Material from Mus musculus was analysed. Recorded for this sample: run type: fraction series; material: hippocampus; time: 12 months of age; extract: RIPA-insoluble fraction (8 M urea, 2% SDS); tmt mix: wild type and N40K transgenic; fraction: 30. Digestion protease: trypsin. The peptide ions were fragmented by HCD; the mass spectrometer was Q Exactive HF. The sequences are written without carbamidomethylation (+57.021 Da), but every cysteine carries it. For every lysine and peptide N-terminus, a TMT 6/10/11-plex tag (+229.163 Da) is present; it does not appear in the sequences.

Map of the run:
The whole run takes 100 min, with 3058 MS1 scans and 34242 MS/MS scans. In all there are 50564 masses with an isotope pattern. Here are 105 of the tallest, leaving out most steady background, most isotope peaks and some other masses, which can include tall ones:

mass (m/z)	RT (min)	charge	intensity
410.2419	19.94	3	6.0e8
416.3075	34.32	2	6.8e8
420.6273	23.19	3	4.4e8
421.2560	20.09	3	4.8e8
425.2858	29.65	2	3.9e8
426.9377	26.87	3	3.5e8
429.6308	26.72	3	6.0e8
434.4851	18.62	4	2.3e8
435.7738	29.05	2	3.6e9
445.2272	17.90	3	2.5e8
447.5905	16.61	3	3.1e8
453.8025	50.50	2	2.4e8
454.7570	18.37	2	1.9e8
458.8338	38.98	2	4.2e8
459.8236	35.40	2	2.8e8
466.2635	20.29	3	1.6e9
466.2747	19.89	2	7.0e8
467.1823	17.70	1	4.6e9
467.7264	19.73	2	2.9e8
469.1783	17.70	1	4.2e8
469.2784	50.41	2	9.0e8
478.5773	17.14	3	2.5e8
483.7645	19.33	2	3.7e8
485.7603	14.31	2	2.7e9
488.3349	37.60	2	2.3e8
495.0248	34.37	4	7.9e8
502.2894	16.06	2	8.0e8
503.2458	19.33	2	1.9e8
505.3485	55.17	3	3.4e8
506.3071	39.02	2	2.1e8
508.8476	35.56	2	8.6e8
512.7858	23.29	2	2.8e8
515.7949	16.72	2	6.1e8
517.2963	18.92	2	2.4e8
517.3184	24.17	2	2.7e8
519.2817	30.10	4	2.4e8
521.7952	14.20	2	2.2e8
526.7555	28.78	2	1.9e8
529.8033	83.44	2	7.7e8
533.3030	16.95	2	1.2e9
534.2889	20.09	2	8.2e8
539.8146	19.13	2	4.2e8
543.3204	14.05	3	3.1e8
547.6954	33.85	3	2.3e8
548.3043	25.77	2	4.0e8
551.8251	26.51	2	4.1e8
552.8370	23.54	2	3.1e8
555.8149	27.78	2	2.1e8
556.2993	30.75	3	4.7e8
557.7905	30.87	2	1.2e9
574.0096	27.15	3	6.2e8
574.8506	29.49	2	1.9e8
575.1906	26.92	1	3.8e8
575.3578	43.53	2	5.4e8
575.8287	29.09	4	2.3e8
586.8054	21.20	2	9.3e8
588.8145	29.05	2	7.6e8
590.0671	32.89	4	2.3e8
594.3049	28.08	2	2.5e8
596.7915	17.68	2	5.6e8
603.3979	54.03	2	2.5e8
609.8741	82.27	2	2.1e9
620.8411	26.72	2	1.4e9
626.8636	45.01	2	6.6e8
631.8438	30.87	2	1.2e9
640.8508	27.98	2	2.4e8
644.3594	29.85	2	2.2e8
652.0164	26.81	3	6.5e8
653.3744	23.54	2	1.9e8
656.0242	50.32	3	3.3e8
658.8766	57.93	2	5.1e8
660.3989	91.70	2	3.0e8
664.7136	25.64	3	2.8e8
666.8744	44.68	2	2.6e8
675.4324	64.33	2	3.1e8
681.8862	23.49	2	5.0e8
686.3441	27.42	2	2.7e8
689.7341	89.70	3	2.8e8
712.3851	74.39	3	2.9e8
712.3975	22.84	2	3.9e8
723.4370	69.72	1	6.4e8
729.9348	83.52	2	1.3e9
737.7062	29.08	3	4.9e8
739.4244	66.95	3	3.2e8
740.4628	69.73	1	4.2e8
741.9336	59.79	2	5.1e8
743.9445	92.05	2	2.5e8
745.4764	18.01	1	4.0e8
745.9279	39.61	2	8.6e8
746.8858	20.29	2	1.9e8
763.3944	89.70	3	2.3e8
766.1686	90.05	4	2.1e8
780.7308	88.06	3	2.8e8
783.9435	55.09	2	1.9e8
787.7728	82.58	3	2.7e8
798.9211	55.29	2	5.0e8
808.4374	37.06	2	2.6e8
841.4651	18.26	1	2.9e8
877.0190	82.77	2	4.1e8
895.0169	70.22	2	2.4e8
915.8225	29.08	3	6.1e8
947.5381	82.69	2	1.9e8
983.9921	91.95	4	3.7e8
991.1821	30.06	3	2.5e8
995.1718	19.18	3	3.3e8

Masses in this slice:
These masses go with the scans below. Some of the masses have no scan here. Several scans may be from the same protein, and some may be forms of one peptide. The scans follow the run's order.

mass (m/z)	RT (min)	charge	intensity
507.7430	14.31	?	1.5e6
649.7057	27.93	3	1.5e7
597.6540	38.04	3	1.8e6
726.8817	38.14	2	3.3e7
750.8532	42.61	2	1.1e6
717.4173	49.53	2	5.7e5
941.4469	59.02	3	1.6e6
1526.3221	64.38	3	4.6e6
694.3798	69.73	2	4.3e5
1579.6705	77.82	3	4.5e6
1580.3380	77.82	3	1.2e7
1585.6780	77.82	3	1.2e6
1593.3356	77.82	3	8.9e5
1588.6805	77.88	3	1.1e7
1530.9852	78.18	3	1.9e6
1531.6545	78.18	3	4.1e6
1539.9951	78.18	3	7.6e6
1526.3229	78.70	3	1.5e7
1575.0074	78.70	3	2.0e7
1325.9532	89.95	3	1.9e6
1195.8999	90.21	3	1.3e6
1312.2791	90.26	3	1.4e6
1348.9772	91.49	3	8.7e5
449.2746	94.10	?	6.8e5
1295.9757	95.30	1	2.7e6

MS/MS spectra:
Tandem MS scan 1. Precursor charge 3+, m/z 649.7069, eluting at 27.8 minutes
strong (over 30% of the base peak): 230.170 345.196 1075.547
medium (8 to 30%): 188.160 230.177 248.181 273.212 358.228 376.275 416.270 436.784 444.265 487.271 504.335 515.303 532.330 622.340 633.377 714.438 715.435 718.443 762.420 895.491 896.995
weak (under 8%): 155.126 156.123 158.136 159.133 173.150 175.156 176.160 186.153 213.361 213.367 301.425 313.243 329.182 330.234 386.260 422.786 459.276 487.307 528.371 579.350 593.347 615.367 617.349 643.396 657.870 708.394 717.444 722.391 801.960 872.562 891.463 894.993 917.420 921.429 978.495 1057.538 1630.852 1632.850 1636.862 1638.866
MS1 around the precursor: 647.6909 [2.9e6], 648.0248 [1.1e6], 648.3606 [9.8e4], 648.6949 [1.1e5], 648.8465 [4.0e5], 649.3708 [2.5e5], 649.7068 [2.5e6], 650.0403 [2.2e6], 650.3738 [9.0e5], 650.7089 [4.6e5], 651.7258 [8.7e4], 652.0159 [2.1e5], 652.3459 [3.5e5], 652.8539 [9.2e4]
Fragment matches: y1+ +K = 376.28; y2+ +Q = 504.34; y3+ +E = 633.38; y4+ +E = 762.42; y5+ +E = 891.46; y6+ +S = 978.50; y7+ +P = 1075.55; y10++ +VAK = 801.96; b1+ +D = 345.20; b2+ +V = 444.27; b3+ +A = 515.30; b4+ +K = 872.56; b4++ = 436.78; b7++ +PSE = 593.35; b8++ +E = 657.87; b9++ +E = 722.39; y3-H2O+ = 615.37; y7-H2O+ = 1057.54; y8-NH3++ = 708.39; a2+ = 416.27; a3+ = 487.31; internal VAK = 528.37; intact tag = 230.17
Proposed sequence: DVAKPSEEEQK (0.99)
From: Pre-mRNA-processing factor 17 (Cdc40, Q9DC48)

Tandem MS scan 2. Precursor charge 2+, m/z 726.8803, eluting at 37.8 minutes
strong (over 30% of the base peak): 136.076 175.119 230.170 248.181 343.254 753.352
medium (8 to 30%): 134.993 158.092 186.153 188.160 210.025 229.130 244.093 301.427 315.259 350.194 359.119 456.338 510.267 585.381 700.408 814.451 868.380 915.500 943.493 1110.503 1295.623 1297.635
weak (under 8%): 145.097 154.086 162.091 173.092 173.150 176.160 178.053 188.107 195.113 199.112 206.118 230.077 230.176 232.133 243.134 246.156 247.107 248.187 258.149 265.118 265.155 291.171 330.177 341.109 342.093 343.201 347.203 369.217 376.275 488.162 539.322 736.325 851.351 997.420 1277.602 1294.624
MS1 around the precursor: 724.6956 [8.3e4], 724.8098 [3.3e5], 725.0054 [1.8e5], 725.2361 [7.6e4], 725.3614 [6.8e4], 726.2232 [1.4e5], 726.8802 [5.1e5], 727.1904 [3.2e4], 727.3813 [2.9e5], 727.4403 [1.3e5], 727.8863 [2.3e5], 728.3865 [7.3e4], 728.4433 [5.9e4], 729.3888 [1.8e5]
Fragment matches: y1+ +R = 175.12; y2+ +A = 246.16; y3+ +T = 347.20; y4+ +Y = 510.27; y6+ +NE = 753.35; y7+ +D = 868.38; y8+ +E = 997.42; y9+ +I = 1110.50; b1+ +L = 343.25; b2+ +I = 456.34; b3+ +E = 585.38; b4+ +D = 700.41; b5+ +N = 814.45; b6+ +E = 943.49; y1-NH3+ = 158.09; y2-NH3+ = 229.13; y3-NH3+ = 330.18; y6-NH3+ = 736.33; y7-NH3+ = 851.35; a1+ = 315.26; a6+ = 915.50; internal TA-CO = 145.10; internal TA = 173.09; internal DN = 230.08; internal IE = 243.13; internal NE = 244.09; internal YT-H2O = 247.11; internal YT = 265.12; internal EDN-H2O = 341.11; internal EDN = 359.12; internal EDNE = 488.16; Y immonium = 136.08; intact tag = 230.17
Proposed sequence: LIEDNEYTAR (0.60) or IIEDNEYTAR (0.40)
Leucine and isoleucine cannot be told apart here.
From: Tyrosine-protein kinase Yes (Yes1, Q04736) (or a close relative)

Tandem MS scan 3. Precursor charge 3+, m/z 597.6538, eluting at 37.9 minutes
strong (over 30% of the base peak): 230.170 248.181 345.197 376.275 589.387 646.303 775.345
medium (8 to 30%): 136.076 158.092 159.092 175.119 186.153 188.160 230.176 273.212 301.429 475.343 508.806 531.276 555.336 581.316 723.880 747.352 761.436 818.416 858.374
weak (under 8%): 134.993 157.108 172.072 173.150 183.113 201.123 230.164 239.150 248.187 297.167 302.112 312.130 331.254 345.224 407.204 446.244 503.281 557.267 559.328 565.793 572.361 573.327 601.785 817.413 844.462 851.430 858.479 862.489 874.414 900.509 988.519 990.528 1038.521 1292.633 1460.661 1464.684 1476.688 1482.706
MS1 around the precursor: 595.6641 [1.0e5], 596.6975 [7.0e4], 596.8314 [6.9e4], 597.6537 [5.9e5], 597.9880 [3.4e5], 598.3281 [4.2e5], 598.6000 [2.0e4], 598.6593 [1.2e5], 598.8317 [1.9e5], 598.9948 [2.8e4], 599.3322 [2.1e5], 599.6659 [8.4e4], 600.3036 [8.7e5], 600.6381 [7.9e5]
Fragment matches: y1+ +K = 376.28; y2+ +V = 475.34; y3+ +N = 589.39; y5+ +GD = 761.44; y7++ +VR = 508.81; y8++ +E = 573.33; y10++ +WD = 723.88; b1+ +D = 345.20; b2+ +W = 531.28; b3+ +D = 646.30; b4+ +E = 775.35; b5+ +V = 874.41; b8++ +RGD = 601.79; y3-NH3+ = 572.36; y6-NH3+ = 900.51; a2+ = 503.28; a4+ = 747.35; internal WD = 302.11; W immonium = 159.09; intact tag = 230.17
Proposed sequence: DWDEVRGDNVK (0.99)
From: Tyrosine-protein kinase Yes (Yes1, Q04736)

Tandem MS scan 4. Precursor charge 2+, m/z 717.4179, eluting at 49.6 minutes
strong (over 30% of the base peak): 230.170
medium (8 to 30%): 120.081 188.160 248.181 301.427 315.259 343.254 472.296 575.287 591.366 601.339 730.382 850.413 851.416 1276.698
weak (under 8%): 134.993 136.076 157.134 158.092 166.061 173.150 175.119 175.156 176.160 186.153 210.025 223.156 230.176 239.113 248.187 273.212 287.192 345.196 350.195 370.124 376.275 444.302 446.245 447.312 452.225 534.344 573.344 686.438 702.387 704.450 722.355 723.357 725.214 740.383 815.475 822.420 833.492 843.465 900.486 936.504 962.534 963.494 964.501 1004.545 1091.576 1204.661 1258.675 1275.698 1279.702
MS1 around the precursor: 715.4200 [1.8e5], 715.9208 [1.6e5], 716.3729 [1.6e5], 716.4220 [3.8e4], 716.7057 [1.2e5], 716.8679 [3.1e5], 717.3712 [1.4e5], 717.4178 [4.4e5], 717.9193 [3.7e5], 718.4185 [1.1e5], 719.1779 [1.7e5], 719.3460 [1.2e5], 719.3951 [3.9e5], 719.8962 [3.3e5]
Fragment matches: y2+ +KA = 447.31; y3+ +S = 534.34; y4+ +G = 591.37; y5+ +L = 704.45; y6+ +E = 833.49; y7+ +E = 962.53; y8+ +E = 1091.58; b1+ +I = 343.25; b2+ +E = 472.30; b3+ +E = 601.34; b4+ +E = 730.38; b5+ +L = 843.47; b6+ +G = 900.49; y5-H2O+ = 686.44; y6-H2O+ = 815.48; a1+ = 315.26; a2+ = 444.30; a3+ = 573.34; a4+ = 702.39; intact tag = 230.17
Proposed sequence: IEEELGSKA (0.99)
From: Alpha-enolase (Eno1, P17182)

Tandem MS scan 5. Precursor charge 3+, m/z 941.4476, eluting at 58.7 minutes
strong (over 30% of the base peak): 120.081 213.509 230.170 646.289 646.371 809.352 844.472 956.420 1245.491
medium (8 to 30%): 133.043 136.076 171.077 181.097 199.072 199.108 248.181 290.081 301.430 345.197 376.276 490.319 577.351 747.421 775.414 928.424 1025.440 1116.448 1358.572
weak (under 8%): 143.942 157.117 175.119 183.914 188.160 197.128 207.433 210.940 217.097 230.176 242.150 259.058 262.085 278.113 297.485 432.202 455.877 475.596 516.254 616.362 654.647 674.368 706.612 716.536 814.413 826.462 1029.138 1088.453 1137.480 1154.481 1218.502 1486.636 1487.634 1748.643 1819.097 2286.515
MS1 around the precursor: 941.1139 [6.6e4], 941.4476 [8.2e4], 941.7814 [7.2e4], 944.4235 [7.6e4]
Fragment matches: y1+ +K = 376.28; y2+ +N = 490.32; y3+ +S = 577.35; b1+ +D = 345.20; b4+ +EGD = 646.29; b5+ +Y = 809.35; b6+ +F = 956.42; b7+ +C = 1116.45; b8+ +E = 1245.49; b9+ +L = 1358.57; b10+ +Q = 1486.64; y4-H2O+ = 646.37; y5-CH4SO+ = 747.42; y6-CH4SO+ = 844.47; a6+ = 928.42; a7+ = 1088.45; internal LQ = 242.15; internal CE-CO = 262.09; internal CE = 290.08; F immonium = 120.08; C(cam) immonium = 133.04; Y immonium = 136.08; intact tag = 230.17; b10+ isotope = 1487.63
Proposed sequence: DEGDYFCELQVSGANPM[Oxidation]SSNK (0.90)
From: Thy-1 membrane glycoprotein (Thy1, P01831)

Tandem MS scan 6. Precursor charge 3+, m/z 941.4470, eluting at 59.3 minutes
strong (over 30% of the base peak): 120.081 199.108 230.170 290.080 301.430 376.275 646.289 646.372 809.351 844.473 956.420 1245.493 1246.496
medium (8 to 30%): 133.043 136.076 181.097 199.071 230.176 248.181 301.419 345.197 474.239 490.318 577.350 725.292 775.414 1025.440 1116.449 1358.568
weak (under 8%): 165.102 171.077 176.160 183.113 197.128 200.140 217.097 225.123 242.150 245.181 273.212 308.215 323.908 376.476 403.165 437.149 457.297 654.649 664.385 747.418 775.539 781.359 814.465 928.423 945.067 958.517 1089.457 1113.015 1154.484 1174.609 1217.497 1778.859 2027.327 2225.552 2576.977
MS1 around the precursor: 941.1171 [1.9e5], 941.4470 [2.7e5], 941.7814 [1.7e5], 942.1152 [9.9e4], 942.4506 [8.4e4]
The same precursor as scan 5. Recurring here: scan 5's b5+, b6+, b7+, b8+, b9+, y1+, y2+ and y3+.
Fragment matches: y1+ +K = 376.28; y2+ +N = 490.32; y3+ +S = 577.35; y4+ +S = 664.39; b1+ +D = 345.20; b2+ +E = 474.24; b4+ +GD = 646.29; b5+ +Y = 809.35; b6+ +F = 956.42; b7+ +C = 1116.45; b8+ +E = 1245.49; b9+ +L = 1358.57; y4-H2O+ = 646.37; y5-CH4SO+ = 747.42; y6-CH4SO+ = 844.47; y7-CH4SO+ = 958.52; a5+ = 781.36; a6+ = 928.42; a8+ = 1217.50; internal LQ = 242.15; internal CE = 290.08; internal CEL = 403.17; internal FCE = 437.15; F immonium = 120.08; C(cam) immonium = 133.04; Y immonium = 136.08; intact tag = 230.17; b8+ isotope = 1246.50
Proposed sequence: DEGDYFCELQVSGANPM[Oxidation]SSNK (0.90)
From: Thy-1 membrane glycoprotein (Thy1, P01831)

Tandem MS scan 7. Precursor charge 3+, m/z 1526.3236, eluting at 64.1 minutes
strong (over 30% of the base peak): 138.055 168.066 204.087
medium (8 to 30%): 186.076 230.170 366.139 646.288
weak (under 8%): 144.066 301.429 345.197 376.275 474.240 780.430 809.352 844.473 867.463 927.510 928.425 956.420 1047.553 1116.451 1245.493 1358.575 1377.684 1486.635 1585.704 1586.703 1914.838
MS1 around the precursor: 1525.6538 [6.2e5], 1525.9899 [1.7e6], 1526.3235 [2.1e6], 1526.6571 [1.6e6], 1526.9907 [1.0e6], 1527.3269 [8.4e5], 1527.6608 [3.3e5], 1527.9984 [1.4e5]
Fragment matches: no ion series assigned
Proposed sequence: unknown

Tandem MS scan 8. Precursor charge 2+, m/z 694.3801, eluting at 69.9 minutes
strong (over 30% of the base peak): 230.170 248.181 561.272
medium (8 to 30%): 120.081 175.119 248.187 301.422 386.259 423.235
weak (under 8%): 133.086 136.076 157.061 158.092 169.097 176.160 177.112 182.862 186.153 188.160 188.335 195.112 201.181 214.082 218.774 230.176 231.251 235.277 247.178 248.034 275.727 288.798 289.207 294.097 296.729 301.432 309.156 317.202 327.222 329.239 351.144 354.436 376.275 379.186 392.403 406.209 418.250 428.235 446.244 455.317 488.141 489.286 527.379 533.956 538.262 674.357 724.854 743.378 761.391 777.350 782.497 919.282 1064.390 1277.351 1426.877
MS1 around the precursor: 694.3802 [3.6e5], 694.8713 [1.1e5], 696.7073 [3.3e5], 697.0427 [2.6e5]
Fragment matches: no ion series assigned
Proposed sequence: no reliable match

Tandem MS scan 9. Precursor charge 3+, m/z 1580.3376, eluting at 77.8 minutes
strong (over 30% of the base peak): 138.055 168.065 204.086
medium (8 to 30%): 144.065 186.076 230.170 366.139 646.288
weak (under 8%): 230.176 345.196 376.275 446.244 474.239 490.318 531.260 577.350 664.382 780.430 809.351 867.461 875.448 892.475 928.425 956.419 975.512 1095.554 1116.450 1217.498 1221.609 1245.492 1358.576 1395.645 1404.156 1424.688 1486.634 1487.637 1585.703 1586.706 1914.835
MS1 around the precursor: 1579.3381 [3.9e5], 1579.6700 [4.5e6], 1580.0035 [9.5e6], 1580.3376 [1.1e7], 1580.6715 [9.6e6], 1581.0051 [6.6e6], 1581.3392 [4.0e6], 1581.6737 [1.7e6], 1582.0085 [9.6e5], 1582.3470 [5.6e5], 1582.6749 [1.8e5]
Fragment matches: no ion series assigned
Proposed sequence: unknown

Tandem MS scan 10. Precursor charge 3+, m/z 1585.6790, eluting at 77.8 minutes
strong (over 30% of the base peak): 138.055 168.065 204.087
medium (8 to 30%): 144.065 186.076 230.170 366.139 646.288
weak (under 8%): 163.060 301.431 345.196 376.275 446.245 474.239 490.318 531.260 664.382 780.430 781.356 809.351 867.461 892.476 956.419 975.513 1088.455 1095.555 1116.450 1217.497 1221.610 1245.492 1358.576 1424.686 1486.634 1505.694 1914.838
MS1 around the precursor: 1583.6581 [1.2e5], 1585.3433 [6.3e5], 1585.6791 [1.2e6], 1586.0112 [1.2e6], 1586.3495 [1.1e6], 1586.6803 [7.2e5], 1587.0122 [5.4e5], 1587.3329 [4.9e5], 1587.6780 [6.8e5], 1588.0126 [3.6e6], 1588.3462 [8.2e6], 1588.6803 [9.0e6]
Fragment matches: no ion series assigned
Proposed sequence: none found

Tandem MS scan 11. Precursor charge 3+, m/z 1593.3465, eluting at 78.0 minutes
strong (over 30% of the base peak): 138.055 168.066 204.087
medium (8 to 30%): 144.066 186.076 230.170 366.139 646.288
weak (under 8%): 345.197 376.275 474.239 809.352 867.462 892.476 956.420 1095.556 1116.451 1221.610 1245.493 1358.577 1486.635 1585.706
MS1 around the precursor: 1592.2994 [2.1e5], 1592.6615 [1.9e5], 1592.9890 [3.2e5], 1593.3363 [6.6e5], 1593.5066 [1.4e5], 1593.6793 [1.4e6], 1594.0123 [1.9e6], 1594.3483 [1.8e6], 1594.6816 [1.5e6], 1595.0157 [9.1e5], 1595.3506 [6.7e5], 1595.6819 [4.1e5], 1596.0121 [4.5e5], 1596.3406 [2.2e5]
Fragment matches: no ion series assigned
Proposed sequence: no peptide assigned

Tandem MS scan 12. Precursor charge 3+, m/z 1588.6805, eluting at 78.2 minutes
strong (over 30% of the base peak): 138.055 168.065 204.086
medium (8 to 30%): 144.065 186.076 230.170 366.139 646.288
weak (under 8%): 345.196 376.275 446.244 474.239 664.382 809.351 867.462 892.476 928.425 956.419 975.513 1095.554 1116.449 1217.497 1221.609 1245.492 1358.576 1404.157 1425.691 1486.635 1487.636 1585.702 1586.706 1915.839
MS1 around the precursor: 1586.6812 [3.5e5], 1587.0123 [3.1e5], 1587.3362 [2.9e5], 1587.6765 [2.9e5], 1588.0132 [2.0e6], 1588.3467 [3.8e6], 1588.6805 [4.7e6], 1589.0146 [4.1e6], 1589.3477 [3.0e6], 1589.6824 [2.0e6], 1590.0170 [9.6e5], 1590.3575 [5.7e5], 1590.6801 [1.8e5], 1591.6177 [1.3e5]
Fragment matches: no ion series assigned
Proposed sequence: none found

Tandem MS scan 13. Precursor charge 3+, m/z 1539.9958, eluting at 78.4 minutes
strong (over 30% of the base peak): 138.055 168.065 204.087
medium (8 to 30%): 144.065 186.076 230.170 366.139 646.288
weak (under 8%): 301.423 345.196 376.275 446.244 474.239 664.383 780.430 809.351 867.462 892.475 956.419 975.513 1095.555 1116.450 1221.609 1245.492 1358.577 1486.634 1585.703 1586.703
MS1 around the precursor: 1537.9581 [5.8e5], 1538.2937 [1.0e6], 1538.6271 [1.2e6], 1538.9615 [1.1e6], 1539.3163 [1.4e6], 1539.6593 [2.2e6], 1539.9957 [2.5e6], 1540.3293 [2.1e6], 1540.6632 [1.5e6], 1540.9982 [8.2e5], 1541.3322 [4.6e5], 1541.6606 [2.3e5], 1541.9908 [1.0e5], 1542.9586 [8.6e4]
Fragment matches: no ion series assigned
Proposed sequence: no reliable match

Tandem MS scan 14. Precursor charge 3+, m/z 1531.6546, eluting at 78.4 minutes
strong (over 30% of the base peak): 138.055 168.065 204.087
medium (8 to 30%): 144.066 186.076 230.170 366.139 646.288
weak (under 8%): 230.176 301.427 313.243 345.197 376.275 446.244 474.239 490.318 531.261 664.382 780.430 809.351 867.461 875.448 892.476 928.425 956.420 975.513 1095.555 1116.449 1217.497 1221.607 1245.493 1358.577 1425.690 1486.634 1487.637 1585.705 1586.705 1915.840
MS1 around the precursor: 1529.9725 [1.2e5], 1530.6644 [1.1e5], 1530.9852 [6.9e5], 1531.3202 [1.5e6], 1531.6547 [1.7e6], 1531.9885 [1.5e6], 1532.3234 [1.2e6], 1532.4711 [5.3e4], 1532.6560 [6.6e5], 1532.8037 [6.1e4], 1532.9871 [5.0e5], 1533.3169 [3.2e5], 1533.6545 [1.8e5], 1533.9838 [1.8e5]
Fragment matches: no ion series assigned
Proposed sequence: unassigned

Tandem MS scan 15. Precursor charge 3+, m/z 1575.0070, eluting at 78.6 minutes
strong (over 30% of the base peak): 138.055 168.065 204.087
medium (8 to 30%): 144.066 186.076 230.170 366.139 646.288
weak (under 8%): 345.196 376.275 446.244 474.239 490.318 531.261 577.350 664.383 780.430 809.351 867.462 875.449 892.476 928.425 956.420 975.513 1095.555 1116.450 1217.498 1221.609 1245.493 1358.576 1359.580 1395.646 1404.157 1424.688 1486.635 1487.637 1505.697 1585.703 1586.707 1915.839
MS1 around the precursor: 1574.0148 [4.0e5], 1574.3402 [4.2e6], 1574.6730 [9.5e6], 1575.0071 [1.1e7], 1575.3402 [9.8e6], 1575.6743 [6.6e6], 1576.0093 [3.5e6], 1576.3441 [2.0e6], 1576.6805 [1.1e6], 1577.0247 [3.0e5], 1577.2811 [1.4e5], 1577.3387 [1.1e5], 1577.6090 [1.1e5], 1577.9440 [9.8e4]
Fragment matches: no ion series assigned
Proposed sequence: unassigned

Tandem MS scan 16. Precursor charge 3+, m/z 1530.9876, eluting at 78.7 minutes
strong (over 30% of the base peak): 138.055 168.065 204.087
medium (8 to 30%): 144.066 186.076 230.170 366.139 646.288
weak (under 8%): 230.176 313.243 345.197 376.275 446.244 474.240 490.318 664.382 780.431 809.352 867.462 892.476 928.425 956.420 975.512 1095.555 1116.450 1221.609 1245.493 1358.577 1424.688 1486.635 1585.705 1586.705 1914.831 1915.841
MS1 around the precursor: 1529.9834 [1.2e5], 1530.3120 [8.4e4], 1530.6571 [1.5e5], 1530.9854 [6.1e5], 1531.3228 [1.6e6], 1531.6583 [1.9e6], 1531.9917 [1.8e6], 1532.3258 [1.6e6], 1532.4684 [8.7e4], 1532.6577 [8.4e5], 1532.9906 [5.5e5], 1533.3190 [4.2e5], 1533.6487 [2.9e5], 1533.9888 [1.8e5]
Fragment matches: no ion series assigned
Proposed sequence: unknown

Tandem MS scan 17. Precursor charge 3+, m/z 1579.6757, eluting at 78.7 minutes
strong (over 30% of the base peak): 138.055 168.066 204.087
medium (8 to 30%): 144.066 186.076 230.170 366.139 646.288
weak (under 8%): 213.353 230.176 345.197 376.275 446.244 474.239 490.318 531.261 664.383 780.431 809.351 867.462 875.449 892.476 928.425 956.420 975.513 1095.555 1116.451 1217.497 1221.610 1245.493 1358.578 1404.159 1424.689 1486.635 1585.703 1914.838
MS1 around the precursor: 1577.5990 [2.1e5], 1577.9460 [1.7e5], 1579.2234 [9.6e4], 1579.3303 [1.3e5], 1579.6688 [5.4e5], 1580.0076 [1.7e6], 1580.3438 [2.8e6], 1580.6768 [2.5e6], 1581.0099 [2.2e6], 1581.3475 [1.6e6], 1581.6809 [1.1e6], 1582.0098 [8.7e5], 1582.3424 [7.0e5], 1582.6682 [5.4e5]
Fragment matches: no ion series assigned
Proposed sequence: unknown

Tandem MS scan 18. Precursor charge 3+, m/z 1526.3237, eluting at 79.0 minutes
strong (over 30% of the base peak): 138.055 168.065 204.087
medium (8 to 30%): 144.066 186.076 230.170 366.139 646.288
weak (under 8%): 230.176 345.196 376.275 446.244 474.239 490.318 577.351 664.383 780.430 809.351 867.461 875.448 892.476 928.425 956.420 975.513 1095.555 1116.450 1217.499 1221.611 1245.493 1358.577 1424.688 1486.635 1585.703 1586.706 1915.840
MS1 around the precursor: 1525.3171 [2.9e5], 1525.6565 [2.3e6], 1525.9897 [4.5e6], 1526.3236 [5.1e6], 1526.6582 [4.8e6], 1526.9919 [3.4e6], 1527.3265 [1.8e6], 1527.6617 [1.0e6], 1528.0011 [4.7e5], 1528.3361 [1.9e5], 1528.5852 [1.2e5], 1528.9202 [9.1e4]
Fragment matches: no ion series assigned
Proposed sequence: none found

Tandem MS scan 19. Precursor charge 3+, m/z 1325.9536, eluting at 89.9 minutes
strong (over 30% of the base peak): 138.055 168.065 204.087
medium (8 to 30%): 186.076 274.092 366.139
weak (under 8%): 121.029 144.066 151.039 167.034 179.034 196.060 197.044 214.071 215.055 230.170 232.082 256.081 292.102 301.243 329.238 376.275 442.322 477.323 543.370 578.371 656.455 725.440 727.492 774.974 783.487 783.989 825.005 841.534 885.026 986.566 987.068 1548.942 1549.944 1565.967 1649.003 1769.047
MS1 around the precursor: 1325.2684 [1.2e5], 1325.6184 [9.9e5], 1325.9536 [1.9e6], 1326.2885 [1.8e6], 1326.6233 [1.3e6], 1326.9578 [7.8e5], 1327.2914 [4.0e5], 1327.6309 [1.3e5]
Fragment matches: y1+ +K = 376.28; y2+ +T = 477.32; y3+ +T = 578.37; y4+ +F = 725.44; b1+ +V = 329.24; b2+ +L = 442.32; b3+ +T = 543.37; b4+ +L = 656.46; b5+ +A = 727.49; b6+ +N = 841.53; a1+ = 301.24; HexNAc fragment = 138.06; HexNAc fragment = 144.07; HexNAc-2H2O = 168.07; HexNAc-H2O = 186.08; HexNAc = 204.09; NeuAc-H2O = 274.09; NeuAc = 292.10; HexHexNAc = 366.14; Y0++ = 783.49; Y1++ = 885.03; Y2++ = 986.57; Y0+ = 1565.97; Y1+ = 1769.05; intact tag = 230.17; Y0++ isotope = 783.99; Y2++ isotope = 987.07
Proposed sequence: VLTLAN[Glycan:HexNAc5Hex5NeuAc2]FTTK with an M+2 precursor (0.90)
From: Thy-1 membrane glycoprotein (Thy1, P01831)

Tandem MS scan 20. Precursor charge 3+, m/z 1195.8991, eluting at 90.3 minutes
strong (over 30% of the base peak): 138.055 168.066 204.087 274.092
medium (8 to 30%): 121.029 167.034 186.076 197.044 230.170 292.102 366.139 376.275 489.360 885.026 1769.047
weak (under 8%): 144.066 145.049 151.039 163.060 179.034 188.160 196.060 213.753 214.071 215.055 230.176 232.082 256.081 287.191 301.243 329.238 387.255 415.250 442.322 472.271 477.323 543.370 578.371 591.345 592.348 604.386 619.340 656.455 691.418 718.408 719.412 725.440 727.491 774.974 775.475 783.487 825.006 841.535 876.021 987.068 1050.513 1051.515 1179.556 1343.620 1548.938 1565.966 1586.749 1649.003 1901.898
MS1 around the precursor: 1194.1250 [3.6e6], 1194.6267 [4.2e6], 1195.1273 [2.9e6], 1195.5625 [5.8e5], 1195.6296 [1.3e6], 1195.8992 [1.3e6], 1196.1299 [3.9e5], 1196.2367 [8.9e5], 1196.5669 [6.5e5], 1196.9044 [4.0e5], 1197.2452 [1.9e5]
Fragment matches: y1+ +K = 376.28; y2+ +T = 477.32; y3+ +T = 578.37; y4+ +F = 725.44; b1+ +V = 329.24; b2+ +L = 442.32; b3+ +T = 543.37; b4+ +L = 656.46; b5+ +A = 727.49; b6+ +N = 841.54; a1+ = 301.24; HexNAc fragment = 138.06; HexNAc fragment = 144.07; HexNAc-2H2O = 168.07; HexNAc-H2O = 186.08; HexNAc = 204.09; HexHexNAc = 366.14; Y0++ = 783.49; Y1++ = 885.03; Y0+ = 1565.97; Y1+ = 1769.05; intact tag = 230.17
Proposed sequence: VLTLANFTTK carrying about 2020 Da of N-glycan of unsettled composition (0.90)
From: Thy-1 membrane glycoprotein (Thy1, P01831)

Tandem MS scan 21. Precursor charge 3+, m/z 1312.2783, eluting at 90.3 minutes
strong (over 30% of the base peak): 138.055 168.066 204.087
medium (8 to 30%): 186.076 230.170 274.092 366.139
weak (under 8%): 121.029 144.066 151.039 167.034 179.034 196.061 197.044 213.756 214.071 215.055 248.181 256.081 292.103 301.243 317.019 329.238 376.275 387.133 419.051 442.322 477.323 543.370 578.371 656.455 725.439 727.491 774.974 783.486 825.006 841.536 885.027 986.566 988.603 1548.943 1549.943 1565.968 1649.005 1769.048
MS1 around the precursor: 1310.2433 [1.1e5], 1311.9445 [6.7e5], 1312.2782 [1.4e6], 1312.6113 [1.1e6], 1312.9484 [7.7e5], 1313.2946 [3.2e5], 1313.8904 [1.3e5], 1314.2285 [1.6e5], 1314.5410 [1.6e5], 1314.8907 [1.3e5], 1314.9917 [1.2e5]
Fragment matches: y1+ +K = 376.28; y2+ +T = 477.32; y3+ +T = 578.37; y4+ +F = 725.44; b1+ +V = 329.24; b2+ +L = 442.32; b3+ +T = 543.37; b4+ +L = 656.46; b5+ +A = 727.49; b6+ +N = 841.54; b7+ +F = 988.60; a1+ = 301.24; HexNAc fragment = 138.06; HexNAc fragment = 144.07; HexNAc-2H2O = 168.07; HexNAc-H2O = 186.08; HexNAc = 204.09; NeuAc-H2O = 274.09; NeuAc = 292.10; HexHexNAc = 366.14; Y0++ = 783.49; Y1++ = 885.03; Y2++ = 986.57; Y0+ = 1565.97; Y1+ = 1769.05; intact tag = 230.17
Proposed sequence: VLTLAN[Glycan:HexNAc4Hex6NeuAc2]FTTK with an M+2 precursor (0.90)
From: Thy-1 membrane glycoprotein (Thy1, P01831)

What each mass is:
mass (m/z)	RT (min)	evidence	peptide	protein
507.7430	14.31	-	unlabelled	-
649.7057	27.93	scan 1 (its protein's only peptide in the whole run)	DVAKPSEEEQK	Cdc40 (rests on one peptide)
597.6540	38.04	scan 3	DWDEVRGDNVK	Yes1
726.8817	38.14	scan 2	LIEDNEYTAR (I or L uncertain)	Yes1 (or a close relative)
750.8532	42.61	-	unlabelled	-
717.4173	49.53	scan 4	IEEELGSKA	Eno1
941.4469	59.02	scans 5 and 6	DEGDYFCELQVSGANPM[Oxidation]SSNK	Thy1
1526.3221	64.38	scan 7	unlabelled	-
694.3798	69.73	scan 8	unlabelled	-
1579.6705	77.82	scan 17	unlabelled	-
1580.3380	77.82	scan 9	unlabelled	-
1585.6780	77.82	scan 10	unlabelled	-
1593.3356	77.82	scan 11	unlabelled	-
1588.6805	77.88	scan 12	unlabelled	-
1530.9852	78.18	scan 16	unlabelled	-
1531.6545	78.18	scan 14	unlabelled	-
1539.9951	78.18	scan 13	unlabelled	-
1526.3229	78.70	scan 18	unlabelled	-
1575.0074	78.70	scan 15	unlabelled	-
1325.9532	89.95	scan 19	VLTLAN[Glycan:HexNAc5Hex5NeuAc2]FTTK with an M+2 precursor	Thy1
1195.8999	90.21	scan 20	VLTLANFTTK carrying about 2020 Da of N-glycan of unsettled composition	Thy1
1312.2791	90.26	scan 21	VLTLAN[Glycan:HexNAc4Hex6NeuAc2]FTTK with an M+2 precursor	Thy1
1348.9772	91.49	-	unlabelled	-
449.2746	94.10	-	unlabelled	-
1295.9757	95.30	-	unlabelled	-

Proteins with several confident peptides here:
- Scans 2 and 3: 2 peptides of Tyrosine-protein kinase Yes (Yes1, Q04736). These scans cover residues 198-208 and 418-427 of its 541 residues. 1 of the peptides could also come from a close relative.
- Scans 5, 6, 19, 20 and 21: 2 peptides of Thy-1 membrane glycoprotein (Thy1, P01831). These scans cover residues 89-119 of its 162 residues.